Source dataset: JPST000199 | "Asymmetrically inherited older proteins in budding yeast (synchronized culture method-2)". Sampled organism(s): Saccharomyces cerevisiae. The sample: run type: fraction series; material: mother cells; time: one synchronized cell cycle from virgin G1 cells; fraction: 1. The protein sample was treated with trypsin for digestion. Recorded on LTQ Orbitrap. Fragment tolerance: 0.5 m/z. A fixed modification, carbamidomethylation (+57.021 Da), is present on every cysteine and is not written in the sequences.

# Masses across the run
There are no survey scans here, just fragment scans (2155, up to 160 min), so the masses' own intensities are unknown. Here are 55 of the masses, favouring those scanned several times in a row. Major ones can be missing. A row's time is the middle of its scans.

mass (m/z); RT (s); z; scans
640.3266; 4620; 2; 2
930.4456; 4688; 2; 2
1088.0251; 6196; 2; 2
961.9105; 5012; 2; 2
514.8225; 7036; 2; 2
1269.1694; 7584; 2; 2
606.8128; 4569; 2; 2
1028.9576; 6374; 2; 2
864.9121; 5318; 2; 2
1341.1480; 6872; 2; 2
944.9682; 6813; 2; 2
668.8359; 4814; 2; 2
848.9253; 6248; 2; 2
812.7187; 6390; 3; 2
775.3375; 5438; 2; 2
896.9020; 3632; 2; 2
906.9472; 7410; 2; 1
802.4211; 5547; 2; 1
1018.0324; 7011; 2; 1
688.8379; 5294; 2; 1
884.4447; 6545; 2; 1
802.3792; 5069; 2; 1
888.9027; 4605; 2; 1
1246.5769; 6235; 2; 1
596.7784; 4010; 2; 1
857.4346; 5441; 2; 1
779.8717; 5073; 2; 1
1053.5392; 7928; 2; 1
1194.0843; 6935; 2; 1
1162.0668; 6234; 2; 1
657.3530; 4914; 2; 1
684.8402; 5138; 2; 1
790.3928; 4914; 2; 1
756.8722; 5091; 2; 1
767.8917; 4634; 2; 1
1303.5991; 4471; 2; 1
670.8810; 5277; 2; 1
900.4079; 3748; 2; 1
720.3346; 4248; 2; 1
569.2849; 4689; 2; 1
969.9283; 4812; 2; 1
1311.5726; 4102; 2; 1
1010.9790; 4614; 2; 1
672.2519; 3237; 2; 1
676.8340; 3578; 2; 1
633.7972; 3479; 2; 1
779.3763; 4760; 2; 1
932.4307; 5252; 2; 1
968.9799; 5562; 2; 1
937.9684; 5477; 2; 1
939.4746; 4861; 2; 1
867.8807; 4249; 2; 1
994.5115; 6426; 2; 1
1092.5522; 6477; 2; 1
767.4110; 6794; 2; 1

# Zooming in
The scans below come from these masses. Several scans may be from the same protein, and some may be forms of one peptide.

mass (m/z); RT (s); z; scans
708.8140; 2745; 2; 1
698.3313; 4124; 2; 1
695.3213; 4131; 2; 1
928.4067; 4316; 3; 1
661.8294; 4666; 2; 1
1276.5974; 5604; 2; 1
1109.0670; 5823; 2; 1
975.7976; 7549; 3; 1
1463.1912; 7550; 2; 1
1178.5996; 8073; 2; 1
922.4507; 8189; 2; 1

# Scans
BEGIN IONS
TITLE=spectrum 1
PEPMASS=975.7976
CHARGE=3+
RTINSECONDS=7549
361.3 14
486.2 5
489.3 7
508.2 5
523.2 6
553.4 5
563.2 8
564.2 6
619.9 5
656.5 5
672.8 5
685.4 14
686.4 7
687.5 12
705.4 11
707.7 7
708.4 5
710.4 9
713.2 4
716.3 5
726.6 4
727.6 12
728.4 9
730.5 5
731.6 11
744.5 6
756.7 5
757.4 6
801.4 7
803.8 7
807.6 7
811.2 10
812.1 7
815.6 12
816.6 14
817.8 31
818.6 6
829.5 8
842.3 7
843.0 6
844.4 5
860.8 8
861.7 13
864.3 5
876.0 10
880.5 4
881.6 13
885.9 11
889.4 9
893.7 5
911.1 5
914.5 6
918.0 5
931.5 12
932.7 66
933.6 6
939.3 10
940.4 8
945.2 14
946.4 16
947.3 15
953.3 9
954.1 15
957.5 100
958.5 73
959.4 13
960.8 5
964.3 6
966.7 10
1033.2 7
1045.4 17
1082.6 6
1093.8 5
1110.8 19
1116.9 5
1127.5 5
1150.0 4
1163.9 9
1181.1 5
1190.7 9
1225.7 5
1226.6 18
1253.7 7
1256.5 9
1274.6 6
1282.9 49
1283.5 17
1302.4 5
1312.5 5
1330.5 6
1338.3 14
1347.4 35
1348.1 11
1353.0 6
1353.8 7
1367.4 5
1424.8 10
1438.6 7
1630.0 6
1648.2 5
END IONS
Peak identities: 361.3 = y3 +EGR, 705.4 = y6 +CAL, 889.4 = y8 +AL, 1082.6 = y21++, 1163.9 = y22++ +Y, 1253.7 = b11, 1438.6 = b13 +NA, 881.6 = b16++ +PII, 1226.6 = b23++, 1282.9 = b24++ +L, 1347.4 = b25++ +E, 966.7 = b18-H2O++ or b8
Shortlist:
- ELLNEYGFDGDNAPIIMGSALCALEGR: strong, 90%
Protein: Elongation factor Tu, mitochondrial (TUF1, P02992)

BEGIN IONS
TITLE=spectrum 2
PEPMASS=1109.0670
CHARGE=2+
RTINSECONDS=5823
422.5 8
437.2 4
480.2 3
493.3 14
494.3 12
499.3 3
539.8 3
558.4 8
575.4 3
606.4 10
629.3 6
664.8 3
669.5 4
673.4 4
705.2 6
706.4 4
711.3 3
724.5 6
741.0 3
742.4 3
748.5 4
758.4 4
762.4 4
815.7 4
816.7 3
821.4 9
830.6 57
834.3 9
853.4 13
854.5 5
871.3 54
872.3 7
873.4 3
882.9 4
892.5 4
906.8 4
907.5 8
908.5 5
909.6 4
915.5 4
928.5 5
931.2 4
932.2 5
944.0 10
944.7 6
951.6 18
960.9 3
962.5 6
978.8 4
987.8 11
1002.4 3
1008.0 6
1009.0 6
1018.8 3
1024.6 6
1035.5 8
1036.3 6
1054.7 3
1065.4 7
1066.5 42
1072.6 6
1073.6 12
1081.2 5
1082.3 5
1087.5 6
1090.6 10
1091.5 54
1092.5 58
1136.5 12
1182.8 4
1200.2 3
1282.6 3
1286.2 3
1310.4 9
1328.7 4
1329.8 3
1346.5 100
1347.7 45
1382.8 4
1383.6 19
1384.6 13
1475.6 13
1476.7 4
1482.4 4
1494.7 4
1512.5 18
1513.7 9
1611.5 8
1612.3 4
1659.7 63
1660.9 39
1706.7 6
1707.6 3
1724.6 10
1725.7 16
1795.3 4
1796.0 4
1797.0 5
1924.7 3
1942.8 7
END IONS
Peak identities: 493.3 = y4, 606.4 = y5 +I, 705.2 = y6 +V, 907.5 = y8 +SD, 1035.5 = y9 +Q, 1136.5 = y10 +T, 1346.5 = y12 +PL, 1475.6 = y13 +E, 1659.7 = y15 +PS, 830.6 = y15++, 987.8 = y18++ +LSD, 871.3 = b8, 1310.4 = b12, 1512.5 = b14 +SD, 1611.5 = b15 +V, 1724.6 = b16 +I, 1942.8 = b18 +AF, 821.4 = y15-H2O++, 853.4 = b8-H2O, 1494.7 = b14-H2O, 1706.7 = b16-H2O, 1282.6 = a12, 854.5 = b8-H2O M+1, 872.3 = b8 M+1, 908.5 = y8 M+1, 1476.7 = y13 M+1, 1513.7 = b14 M+1, 1660.9 = y15 M+1
Shortlist:
- LELSDPSEPLTQSDVIAFQK: very strong, 99%
Protein: E3 ubiquitin-protein ligase BRE1 (BRE1, Q07457)

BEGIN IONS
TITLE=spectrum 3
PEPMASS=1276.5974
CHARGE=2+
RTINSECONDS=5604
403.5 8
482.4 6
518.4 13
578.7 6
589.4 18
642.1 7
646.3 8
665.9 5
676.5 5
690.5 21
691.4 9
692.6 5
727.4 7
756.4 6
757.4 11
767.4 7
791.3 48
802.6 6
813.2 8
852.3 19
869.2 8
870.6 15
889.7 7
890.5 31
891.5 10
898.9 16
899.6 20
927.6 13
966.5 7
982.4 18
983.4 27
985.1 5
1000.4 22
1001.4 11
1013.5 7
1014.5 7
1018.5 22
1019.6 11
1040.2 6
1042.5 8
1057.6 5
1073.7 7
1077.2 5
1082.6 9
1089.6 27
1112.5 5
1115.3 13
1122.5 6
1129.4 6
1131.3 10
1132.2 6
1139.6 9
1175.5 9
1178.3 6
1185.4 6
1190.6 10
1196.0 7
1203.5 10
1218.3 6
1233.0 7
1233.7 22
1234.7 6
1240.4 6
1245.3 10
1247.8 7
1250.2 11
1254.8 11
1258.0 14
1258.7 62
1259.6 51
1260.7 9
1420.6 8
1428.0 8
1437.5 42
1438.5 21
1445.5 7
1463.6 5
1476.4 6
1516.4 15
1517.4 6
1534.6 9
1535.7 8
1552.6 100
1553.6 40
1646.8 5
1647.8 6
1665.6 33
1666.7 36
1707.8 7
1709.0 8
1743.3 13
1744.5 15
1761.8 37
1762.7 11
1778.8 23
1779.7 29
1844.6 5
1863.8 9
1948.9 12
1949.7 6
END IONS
Peak identities: 518.4 = y5, 589.4 = y6 +A, 791.3 = y8 +TT, 890.5 = y9 +V, 1018.5 = y10 +Q, 1089.6 = y11 +A, 1190.6 = y12 +T, 1437.5 = y14 +CS, 1552.6 = y15 +D, 1665.6 = y16 +I, 1778.8 = y17 +L, 1948.9 = y19 +GL, 1082.6 = y21++ +NT, 1233.0 = y23++ +WD, 1000.4 = b9, 1115.3 = b10 +D, 1463.6 = b13 +CST, 1534.6 = b14 +A, 1761.8 = b16 +QV, 1420.6 = y14-NH3, 756.4 = b7-H2O, 757.4 = b7-NH3, 869.2 = b8-H2O, 982.4 = b9-H2O, 983.4 = b9-NH3, 1445.5 = b13-H2O, 891.5 = y9 M+1, 1001.4 = b9 M+1, 1019.6 = y10 M+1, 1438.5 = y14 M+1, 1535.7 = b14 M+1, 1553.6 = y15 M+1, 1666.7 = y16 M+1, 1762.7 = b16 M+1, 1779.7 = y17 M+1, 1949.7 = y19 M+1
Shortlist:
- SWDNTGLLIDCSTAQVTTADANAK: very strong, 99%
Protein: NGG1-interacting factor 3 (NIF3, P53081)

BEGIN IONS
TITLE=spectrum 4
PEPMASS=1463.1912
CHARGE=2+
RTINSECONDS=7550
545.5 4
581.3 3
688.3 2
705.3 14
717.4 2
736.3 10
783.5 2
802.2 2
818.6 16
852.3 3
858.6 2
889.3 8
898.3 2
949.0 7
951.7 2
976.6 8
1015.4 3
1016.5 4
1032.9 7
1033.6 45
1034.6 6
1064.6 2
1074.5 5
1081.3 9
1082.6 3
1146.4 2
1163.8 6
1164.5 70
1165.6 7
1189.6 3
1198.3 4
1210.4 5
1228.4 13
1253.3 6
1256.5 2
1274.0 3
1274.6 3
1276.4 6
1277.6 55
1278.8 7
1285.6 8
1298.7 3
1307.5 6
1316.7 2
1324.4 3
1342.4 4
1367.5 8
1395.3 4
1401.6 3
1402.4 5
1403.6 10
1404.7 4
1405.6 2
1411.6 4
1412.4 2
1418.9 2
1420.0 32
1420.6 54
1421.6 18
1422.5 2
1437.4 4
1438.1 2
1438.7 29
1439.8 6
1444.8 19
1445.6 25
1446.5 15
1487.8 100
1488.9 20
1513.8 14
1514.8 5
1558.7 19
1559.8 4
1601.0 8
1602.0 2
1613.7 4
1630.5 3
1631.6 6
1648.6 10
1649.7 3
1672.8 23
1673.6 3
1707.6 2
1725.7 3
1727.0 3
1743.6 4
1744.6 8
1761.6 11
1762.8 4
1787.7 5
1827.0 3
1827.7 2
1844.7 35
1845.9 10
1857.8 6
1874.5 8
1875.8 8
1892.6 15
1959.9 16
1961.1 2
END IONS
Same neutral mass as scan 1, at another charge and at about the same time. Shared peaks include scan 1's b13, y6 and y8.
Peak identities: 545.5 = y5, 705.3 = y6 +C, 818.6 = y7 +L, 889.3 = y8 +A, 976.6 = y9 +S, 1033.6 = y10 +G, 1164.5 = y11 +M, 1277.6 = y12 +I, 1487.8 = y14 +PI, 1558.7 = y15 +A, 1672.8 = y16 +N, 1787.7 = y17 +D, 1844.7 = y18 +G, 1959.9 = y19 +D, 1228.4 = y23++, 1285.6 = y24++ +N, 1081.3 = b9, 1367.5 = b12 +GDN, 1438.7 = b13 +A, 1648.6 = b15 +PI, 1761.6 = b16 +I, 1892.6 = b17 +M, 688.3 = y6-NH3, 1015.4 = y10-H2O, 1016.5 = y10-NH3, 1827.0 = y18-H2O, 581.3 = b5-H2O, 802.2 = b7-NH3, 1064.6 = b9-NH3, 1420.6 = b13-H2O, 1631.6 = b15-NH3, 1744.6 = b16-NH3, 1875.8 = b17-NH3, 1034.6 = y10 M+1, 1165.6 = y11 M+1, 1278.8 = y12 M+1, 1439.8 = b13 M+1, 1488.9 = y14 M+1, 1559.8 = y15 M+1, 1649.7 = b15 M+1, 1673.6 = y16 M+1, 1845.9 = y18 M+1, 1961.1 = y19 M+1
Shortlist:
- ELLNEYGFDGDNAPIIMGSALCALEGR: very strong, 99%
Protein: Elongation factor Tu, mitochondrial (TUF1, P02992)

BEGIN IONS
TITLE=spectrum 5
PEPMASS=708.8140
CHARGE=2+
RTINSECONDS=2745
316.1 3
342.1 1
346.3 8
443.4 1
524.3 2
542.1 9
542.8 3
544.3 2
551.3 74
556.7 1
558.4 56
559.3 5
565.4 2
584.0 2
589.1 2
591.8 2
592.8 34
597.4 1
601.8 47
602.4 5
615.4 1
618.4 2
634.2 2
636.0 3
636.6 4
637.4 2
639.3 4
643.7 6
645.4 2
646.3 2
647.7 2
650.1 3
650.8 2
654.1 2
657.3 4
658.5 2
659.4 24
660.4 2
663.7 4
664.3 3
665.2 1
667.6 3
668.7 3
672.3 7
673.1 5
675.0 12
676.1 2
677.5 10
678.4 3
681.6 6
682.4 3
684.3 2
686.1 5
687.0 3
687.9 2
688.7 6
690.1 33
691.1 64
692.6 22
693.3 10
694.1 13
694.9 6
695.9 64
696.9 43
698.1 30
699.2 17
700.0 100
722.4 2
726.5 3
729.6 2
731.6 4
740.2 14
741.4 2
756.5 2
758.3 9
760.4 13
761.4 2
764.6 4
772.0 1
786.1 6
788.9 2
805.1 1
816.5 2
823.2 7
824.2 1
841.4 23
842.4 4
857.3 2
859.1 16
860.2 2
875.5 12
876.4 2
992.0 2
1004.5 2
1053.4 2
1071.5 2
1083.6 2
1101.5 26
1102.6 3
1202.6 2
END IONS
Peak identities: 346.3 = y3 +NGR, 558.4 = y5 +PD, 659.4 = y6 +T, 760.4 = y7 +T, 875.5 = y8 +D, 1101.5 = y10 +PE, 551.3 = y10++, 1202.6 = y11 +T, 601.8 = y11++, 316.1 = b3 +VDT, 542.1 = b5 +PE, 657.3 = b6 +D, 758.3 = b7 +T, 859.1 = b8 +T, 639.3 = b6-H2O, 740.2 = b7-H2O, 841.4 = b8-H2O, 700.0 = prec-H2O++, 559.3 = y5 M+1, 660.4 = y6 M+1, 741.4 = b7-H2O M+1, 761.4 = y7 M+1, 842.4 = b8-H2O M+1, 860.2 = b8 M+1, 876.4 = y8 M+1, 1102.6 = y10 M+1
Shortlist:
- VDTPEDTTPDNGR: very strong, 99%
Protein: Cytochrome c peroxidase, mitochondrial (CCP1, P00431)

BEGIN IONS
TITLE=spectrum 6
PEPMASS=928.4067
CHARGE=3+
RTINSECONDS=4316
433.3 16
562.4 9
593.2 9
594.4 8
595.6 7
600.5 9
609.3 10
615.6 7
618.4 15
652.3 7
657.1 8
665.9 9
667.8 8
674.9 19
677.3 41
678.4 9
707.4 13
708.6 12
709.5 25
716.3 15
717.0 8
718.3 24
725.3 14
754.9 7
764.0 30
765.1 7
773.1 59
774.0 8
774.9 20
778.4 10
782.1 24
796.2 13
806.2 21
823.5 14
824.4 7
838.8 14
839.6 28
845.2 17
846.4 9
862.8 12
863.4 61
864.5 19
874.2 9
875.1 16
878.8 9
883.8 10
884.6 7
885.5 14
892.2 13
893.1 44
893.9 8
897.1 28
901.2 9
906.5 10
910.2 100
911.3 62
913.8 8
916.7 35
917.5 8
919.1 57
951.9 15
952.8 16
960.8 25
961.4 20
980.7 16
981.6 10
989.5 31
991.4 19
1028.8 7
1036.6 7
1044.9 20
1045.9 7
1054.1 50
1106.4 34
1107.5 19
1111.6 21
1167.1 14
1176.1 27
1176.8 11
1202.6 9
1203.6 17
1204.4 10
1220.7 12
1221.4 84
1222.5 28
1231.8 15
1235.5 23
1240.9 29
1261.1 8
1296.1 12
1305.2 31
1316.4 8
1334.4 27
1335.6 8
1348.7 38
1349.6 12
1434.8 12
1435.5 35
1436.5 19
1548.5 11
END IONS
Peak identities: 433.3 = y3 +EER, 562.4 = y4 +E, 677.3 = y5 +D, 806.2 = y6 +E, 863.4 = y7 +G, 991.4 = y8 +Q, 1106.4 = y9 +D, 1221.4 = y10 +D, 1334.4 = y11 +I, 667.8 = y11++, 1435.5 = y12 +T, 718.3 = y12++, 774.9 = y13++ +I, 875.1 = y15++ +TV, 823.5 = b7, 1235.5 = b11, 618.4 = b11++, 1348.7 = b12 +I, 674.9 = b12++, 725.3 = b13++ +T, 782.1 = b14++ +I, 839.6 = b15++ +D, 897.1 = b16++ +D, 960.8 = b17++ +Q, 989.5 = b18++ +G, 1054.1 = b19++ +E, 1111.6 = b20++ +D, 1176.1 = b21++ +E, 1240.9 = b22++ +E, 1305.2 = b23++ +E, 1316.4 = y11-H2O, 773.1 = b14-H2O++, 709.5 = b6 or y12-H2O++, 678.4 = y5 M+1, 864.5 = y7 M+1, 1107.5 = y9 M+1, 1222.5 = y10 M+1, 1335.6 = y11 M+1, 1349.6 = b12 M+1, 1436.5 = y12 M+1
Shortlist:
- KYTSNDNPDTVITIDDQGEDEEER: very strong, 99%
Protein: Periodic tryptophan protein 1 (PWP1, P21304)

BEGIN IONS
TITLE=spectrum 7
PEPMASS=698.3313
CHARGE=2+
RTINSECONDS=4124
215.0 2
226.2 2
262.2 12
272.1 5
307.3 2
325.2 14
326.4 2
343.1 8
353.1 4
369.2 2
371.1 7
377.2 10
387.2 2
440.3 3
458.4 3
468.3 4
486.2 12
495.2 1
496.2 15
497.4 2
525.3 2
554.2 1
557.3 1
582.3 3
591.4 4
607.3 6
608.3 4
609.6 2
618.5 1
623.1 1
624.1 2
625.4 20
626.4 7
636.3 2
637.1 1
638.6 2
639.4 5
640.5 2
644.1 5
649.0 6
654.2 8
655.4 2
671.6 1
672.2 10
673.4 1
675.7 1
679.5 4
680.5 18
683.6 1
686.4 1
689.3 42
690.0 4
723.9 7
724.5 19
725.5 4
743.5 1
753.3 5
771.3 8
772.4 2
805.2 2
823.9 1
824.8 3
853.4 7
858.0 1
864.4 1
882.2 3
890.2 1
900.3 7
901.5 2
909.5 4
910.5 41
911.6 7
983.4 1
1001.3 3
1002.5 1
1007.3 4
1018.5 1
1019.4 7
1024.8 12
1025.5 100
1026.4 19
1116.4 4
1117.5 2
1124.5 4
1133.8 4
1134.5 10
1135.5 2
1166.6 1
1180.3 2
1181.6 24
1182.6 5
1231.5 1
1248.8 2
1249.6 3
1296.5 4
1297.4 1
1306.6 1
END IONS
Peak identities: 496.2 = y4, 625.4 = y5 +E, 724.5 = y6 +V, 853.4 = y7 +E, 910.5 = y8 +G, 1025.5 = y9 +D, 1124.5 = y10 +V, 1181.6 = y11 +G, 591.4 = y11++, 1296.5 = y12 +D, 649.0 = y12++, 215.0 = b2 +VD, 272.1 = b3 +G, 371.1 = b4 +V, 486.2 = b5 +D, 672.2 = b7 +GE, 771.3 = b8 +V, 900.3 = b9 +E, 607.3 = y5-H2O, 1007.3 = y9-H2O, 353.1 = b4-H2O, 468.3 = b5-H2O, 654.2 = b7-H2O, 753.3 = b8-H2O, 882.2 = b9-H2O, 343.1 = a4, 458.4 = a5, 689.3 = prec-H2O++, 497.4 = y4 M+1, 626.4 = y5 M+1, 655.4 = b7-H2O M+1, 725.5 = y6 M+1, 772.4 = b8 M+1, 901.5 = b9 M+1, 911.6 = y8 M+1, 1026.4 = y9 M+1, 1182.6 = y11 M+1, 1297.4 = y12 M+1
Shortlist:
- VDGVDGEVELDDK[Label:13C(6)]: very strong, 99%
Protein: Glycine--tRNA ligase 1, mitochondrial (GRS1, P38088)

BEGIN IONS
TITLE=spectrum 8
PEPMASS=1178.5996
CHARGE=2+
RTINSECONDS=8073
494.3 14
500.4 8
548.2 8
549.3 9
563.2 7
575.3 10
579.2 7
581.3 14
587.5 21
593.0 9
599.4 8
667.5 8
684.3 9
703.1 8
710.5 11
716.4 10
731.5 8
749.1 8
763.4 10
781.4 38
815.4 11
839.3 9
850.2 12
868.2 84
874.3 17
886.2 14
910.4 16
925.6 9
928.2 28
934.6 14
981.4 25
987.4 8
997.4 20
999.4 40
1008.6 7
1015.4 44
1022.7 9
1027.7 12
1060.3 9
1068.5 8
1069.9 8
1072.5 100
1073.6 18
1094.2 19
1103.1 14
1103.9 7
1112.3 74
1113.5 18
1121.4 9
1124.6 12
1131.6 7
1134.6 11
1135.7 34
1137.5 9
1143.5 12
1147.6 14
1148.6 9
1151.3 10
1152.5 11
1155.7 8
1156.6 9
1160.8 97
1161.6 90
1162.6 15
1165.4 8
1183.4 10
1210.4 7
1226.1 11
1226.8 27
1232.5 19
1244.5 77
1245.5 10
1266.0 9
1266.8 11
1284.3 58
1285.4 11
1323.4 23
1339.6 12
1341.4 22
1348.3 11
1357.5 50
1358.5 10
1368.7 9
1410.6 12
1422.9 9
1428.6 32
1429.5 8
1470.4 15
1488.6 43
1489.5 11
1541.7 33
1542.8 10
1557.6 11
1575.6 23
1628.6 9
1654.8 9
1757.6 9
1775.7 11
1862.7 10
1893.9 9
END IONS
Peak identities: 494.3 = y4, 581.3 = y5 +S, 710.5 = y6 +E, 781.4 = y7 +A, 868.2 = y8 +S, 1015.4 = y9 +F, 1072.5 = y10 +G, 1244.5 = y12 +AT, 1357.5 = y13 +L, 1428.6 = y14 +A, 1541.7 = y15 +L, 1654.8 = y16 +I, 815.4 = b8, 928.2 = b9 +L, 999.4 = b10 +A, 1112.3 = b11 +L, 1183.4 = b12 +A, 1284.3 = b13 +T, 1341.4 = b14 +G, 1488.6 = b15 +F, 1575.6 = b16 +S, 1775.7 = b18 +AE, 1862.7 = b19 +S, 563.2 = y5-H2O, 850.2 = y8-H2O, 997.4 = y9-H2O, 1339.6 = y13-H2O, 1410.6 = y14-H2O, 684.3 = b7-H2O, 910.4 = b9-H2O, 981.4 = b10-H2O, 1165.4 = b12-H2O, 1557.6 = b16-H2O, 1628.6 = b17-H2O, 1757.6 = b18-H2O, 1073.6 = y10 M+1, 1113.5 = b11 M+1, 1245.5 = y12 M+1, 1285.4 = b13 M+1, 1358.5 = y13 M+1, 1429.5 = y14 M+1, 1489.5 = b15 M+1, 1542.8 = y15 M+1
Shortlist:
- DIGTDEAILALATGFSAESSLFK: very strong, 99%
Protein: Deoxyhypusine hydroxylase (LIA1, P47120)

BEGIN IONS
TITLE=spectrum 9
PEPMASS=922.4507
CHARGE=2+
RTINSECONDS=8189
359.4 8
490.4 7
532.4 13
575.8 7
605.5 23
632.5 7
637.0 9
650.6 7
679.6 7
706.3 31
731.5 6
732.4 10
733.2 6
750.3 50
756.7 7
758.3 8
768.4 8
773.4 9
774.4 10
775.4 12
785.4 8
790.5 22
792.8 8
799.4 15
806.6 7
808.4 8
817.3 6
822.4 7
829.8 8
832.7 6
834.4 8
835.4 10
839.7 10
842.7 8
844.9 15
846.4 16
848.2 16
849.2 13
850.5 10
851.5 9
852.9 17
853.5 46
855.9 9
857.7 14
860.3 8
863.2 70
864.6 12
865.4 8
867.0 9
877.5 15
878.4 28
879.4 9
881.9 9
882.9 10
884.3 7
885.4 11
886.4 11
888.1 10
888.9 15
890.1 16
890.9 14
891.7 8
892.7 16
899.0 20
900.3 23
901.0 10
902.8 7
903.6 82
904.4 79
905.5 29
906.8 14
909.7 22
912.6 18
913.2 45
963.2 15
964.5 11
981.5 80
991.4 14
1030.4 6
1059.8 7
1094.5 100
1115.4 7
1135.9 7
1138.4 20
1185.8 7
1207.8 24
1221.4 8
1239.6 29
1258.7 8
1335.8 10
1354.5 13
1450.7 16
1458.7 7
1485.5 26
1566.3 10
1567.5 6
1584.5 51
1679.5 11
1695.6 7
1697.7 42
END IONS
Peak identities: 359.4 = y3 +VIK, 490.4 = y4 +M, 706.3 = y6 +TD, 853.5 = y7 +F, 981.5 = y8 +Q, 1094.5 = y9 +I, 1207.8 = y10 +I, 1335.8 = y11 +Q, 1450.7 = y12 +D, 799.4 = y13++ +F, 637.0 = b5, 750.3 = b6 +I, 863.2 = b7 +I, 991.4 = b8 +Q, 1138.4 = b9 +F, 1239.6 = b10 +T, 1354.5 = b11 +D, 1485.5 = b12 +M, 1584.5 = b13 +V, 1697.7 = b14 +I, 964.5 = y8-NH3, 732.4 = b6-H2O, 846.4 = b7-NH3, 1221.4 = b10-H2O, 835.4 = y7-H2O or a7, 913.2 = prec-H2O++
Shortlist:
- DMFDQIIQFTDMVIK: very strong, 99%
Protein: Importin subunit beta-3 (PSE1, P32337)

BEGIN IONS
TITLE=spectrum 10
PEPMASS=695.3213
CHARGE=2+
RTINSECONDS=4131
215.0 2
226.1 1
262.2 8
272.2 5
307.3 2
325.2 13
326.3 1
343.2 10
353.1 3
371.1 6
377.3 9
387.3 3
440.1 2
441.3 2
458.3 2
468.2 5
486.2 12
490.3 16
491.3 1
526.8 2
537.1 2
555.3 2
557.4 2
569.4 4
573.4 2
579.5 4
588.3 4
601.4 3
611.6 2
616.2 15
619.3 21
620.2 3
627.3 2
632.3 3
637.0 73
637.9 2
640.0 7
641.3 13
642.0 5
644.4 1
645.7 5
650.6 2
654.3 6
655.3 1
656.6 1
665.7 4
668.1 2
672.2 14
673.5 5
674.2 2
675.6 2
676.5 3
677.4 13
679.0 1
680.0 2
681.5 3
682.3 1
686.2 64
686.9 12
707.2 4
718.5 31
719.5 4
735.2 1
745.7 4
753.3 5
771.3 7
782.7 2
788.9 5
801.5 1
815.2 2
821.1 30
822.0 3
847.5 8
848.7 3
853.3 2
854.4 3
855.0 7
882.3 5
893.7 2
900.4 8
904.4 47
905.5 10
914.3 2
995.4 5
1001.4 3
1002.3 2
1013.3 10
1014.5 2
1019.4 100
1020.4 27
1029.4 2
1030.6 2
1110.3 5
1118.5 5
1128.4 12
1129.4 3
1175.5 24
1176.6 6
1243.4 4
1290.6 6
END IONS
Relative to scan 7, this peptide measures about 6.02 Da lighter. Shared peaks include scan 7's b3, b4, b5, b7, b8 and b9. Moved by the same mass: scan 7's y4 to 490.3, y5 to 619.3, y6 to 718.5, y7 to 847.5, y8 to 904.4.
Peak identities: 262.2 = y2 +DK, 377.3 = y3 +D, 490.3 = y4 +L, 619.3 = y5 +E, 718.5 = y6 +V, 847.5 = y7 +E, 904.4 = y8 +G, 1019.4 = y9 +D, 1118.5 = y10 +V, 1175.5 = y11 +G, 588.3 = y11++, 1290.6 = y12 +D, 645.7 = y12++, 272.2 = b3 +VDG, 371.1 = b4 +V, 486.2 = b5 +D, 672.2 = b7 +GE, 771.3 = b8 +V, 900.4 = b9 +E, 1013.3 = b10 +L, 1128.4 = b11 +D, 601.4 = y5-H2O, 1001.4 = y9-H2O, 637.0 = y12-H2O++, 353.1 = b4-H2O, 468.2 = b5-H2O, 654.3 = b7-H2O, 753.3 = b8-H2O, 882.3 = b9-H2O, 995.4 = b10-H2O, 343.2 = a4, 458.3 = a5, 686.2 = prec-H2O++, 491.3 = y4 M+1, 620.2 = y5 M+1, 655.3 = b7-H2O M+1, 719.5 = y6 M+1, 848.7 = y7 M+1, 905.5 = y8 M+1, 1020.4 = y9 M+1, 1129.4 = b11 M+1, 1176.6 = y11 M+1
Shortlist:
- VDGVDGEVELDDK: very strong, 99%
Protein: Glycine--tRNA ligase 1, mitochondrial (GRS1, P38088)

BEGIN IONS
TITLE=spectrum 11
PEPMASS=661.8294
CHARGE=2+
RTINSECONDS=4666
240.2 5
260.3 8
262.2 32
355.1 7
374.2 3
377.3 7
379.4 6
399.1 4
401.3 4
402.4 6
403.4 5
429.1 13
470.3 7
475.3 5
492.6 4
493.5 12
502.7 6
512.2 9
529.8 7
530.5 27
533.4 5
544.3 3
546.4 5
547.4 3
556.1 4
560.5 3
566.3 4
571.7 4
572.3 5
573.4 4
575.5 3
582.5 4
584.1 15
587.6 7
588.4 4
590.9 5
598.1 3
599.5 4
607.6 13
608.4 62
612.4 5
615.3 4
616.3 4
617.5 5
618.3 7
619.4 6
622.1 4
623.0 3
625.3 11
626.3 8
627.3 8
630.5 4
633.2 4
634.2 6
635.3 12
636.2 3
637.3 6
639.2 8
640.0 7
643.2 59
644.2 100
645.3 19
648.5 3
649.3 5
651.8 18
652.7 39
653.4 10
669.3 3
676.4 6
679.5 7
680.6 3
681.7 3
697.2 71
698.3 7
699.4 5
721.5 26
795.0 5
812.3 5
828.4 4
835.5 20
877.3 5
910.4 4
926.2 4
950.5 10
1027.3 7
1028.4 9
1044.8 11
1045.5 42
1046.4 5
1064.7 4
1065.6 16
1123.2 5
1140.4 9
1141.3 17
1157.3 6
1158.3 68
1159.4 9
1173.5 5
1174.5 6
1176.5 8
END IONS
Peak identities: 379.4 = y3 +LIK[Label:13C(6)], 493.5 = y4 +N, 608.4 = y5 +D, 721.5 = y6 +I, 835.5 = y7 +N, 950.5 = y8 +D, 1065.6 = y9 +D, 240.2 = b2-H2O, 355.1 = b3-H2O, 470.3 = b4-H2O, 697.2 = b6-H2O, 812.3 = b7-H2O, 652.7 = prec-H2O++
Shortlist:
- EQDDNIDNLIK[Label:13C(6)]: very strong, 99%
Protein: Ubiquitin carboxyl-terminal hydrolase 13 (UBP13, P38187)

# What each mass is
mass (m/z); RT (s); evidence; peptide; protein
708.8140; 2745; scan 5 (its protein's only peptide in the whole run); VDTPEDTTPDNGR; CCP1 (rests on one peptide)
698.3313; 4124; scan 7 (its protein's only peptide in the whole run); VDGVDGEVELDDK[Label:13C(6)]; GRS1 (rests on one peptide)
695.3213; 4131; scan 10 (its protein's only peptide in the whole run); VDGVDGEVELDDK; GRS1 (rests on one peptide)
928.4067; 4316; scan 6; KYTSNDNPDTVITIDDQGEDEEER; PWP1
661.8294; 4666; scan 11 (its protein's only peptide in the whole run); EQDDNIDNLIK[Label:13C(6)]; UBP13 (rests on one peptide)
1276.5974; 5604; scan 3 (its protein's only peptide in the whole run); SWDNTGLLIDCSTAQVTTADANAK; NIF3 (rests on one peptide)
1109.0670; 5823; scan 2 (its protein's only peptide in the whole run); LELSDPSEPLTQSDVIAFQK; BRE1 (rests on one peptide)
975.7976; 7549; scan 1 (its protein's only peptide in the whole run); ELLNEYGFDGDNAPIIMGSALCALEGR; TUF1 (rests on one peptide)
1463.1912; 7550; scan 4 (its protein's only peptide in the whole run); ELLNEYGFDGDNAPIIMGSALCALEGR; TUF1 (rests on one peptide)
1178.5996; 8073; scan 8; DIGTDEAILALATGFSAESSLFK; LIA1
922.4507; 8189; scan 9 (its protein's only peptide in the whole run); DMFDQIIQFTDMVIK; PSE1 (rests on one peptide)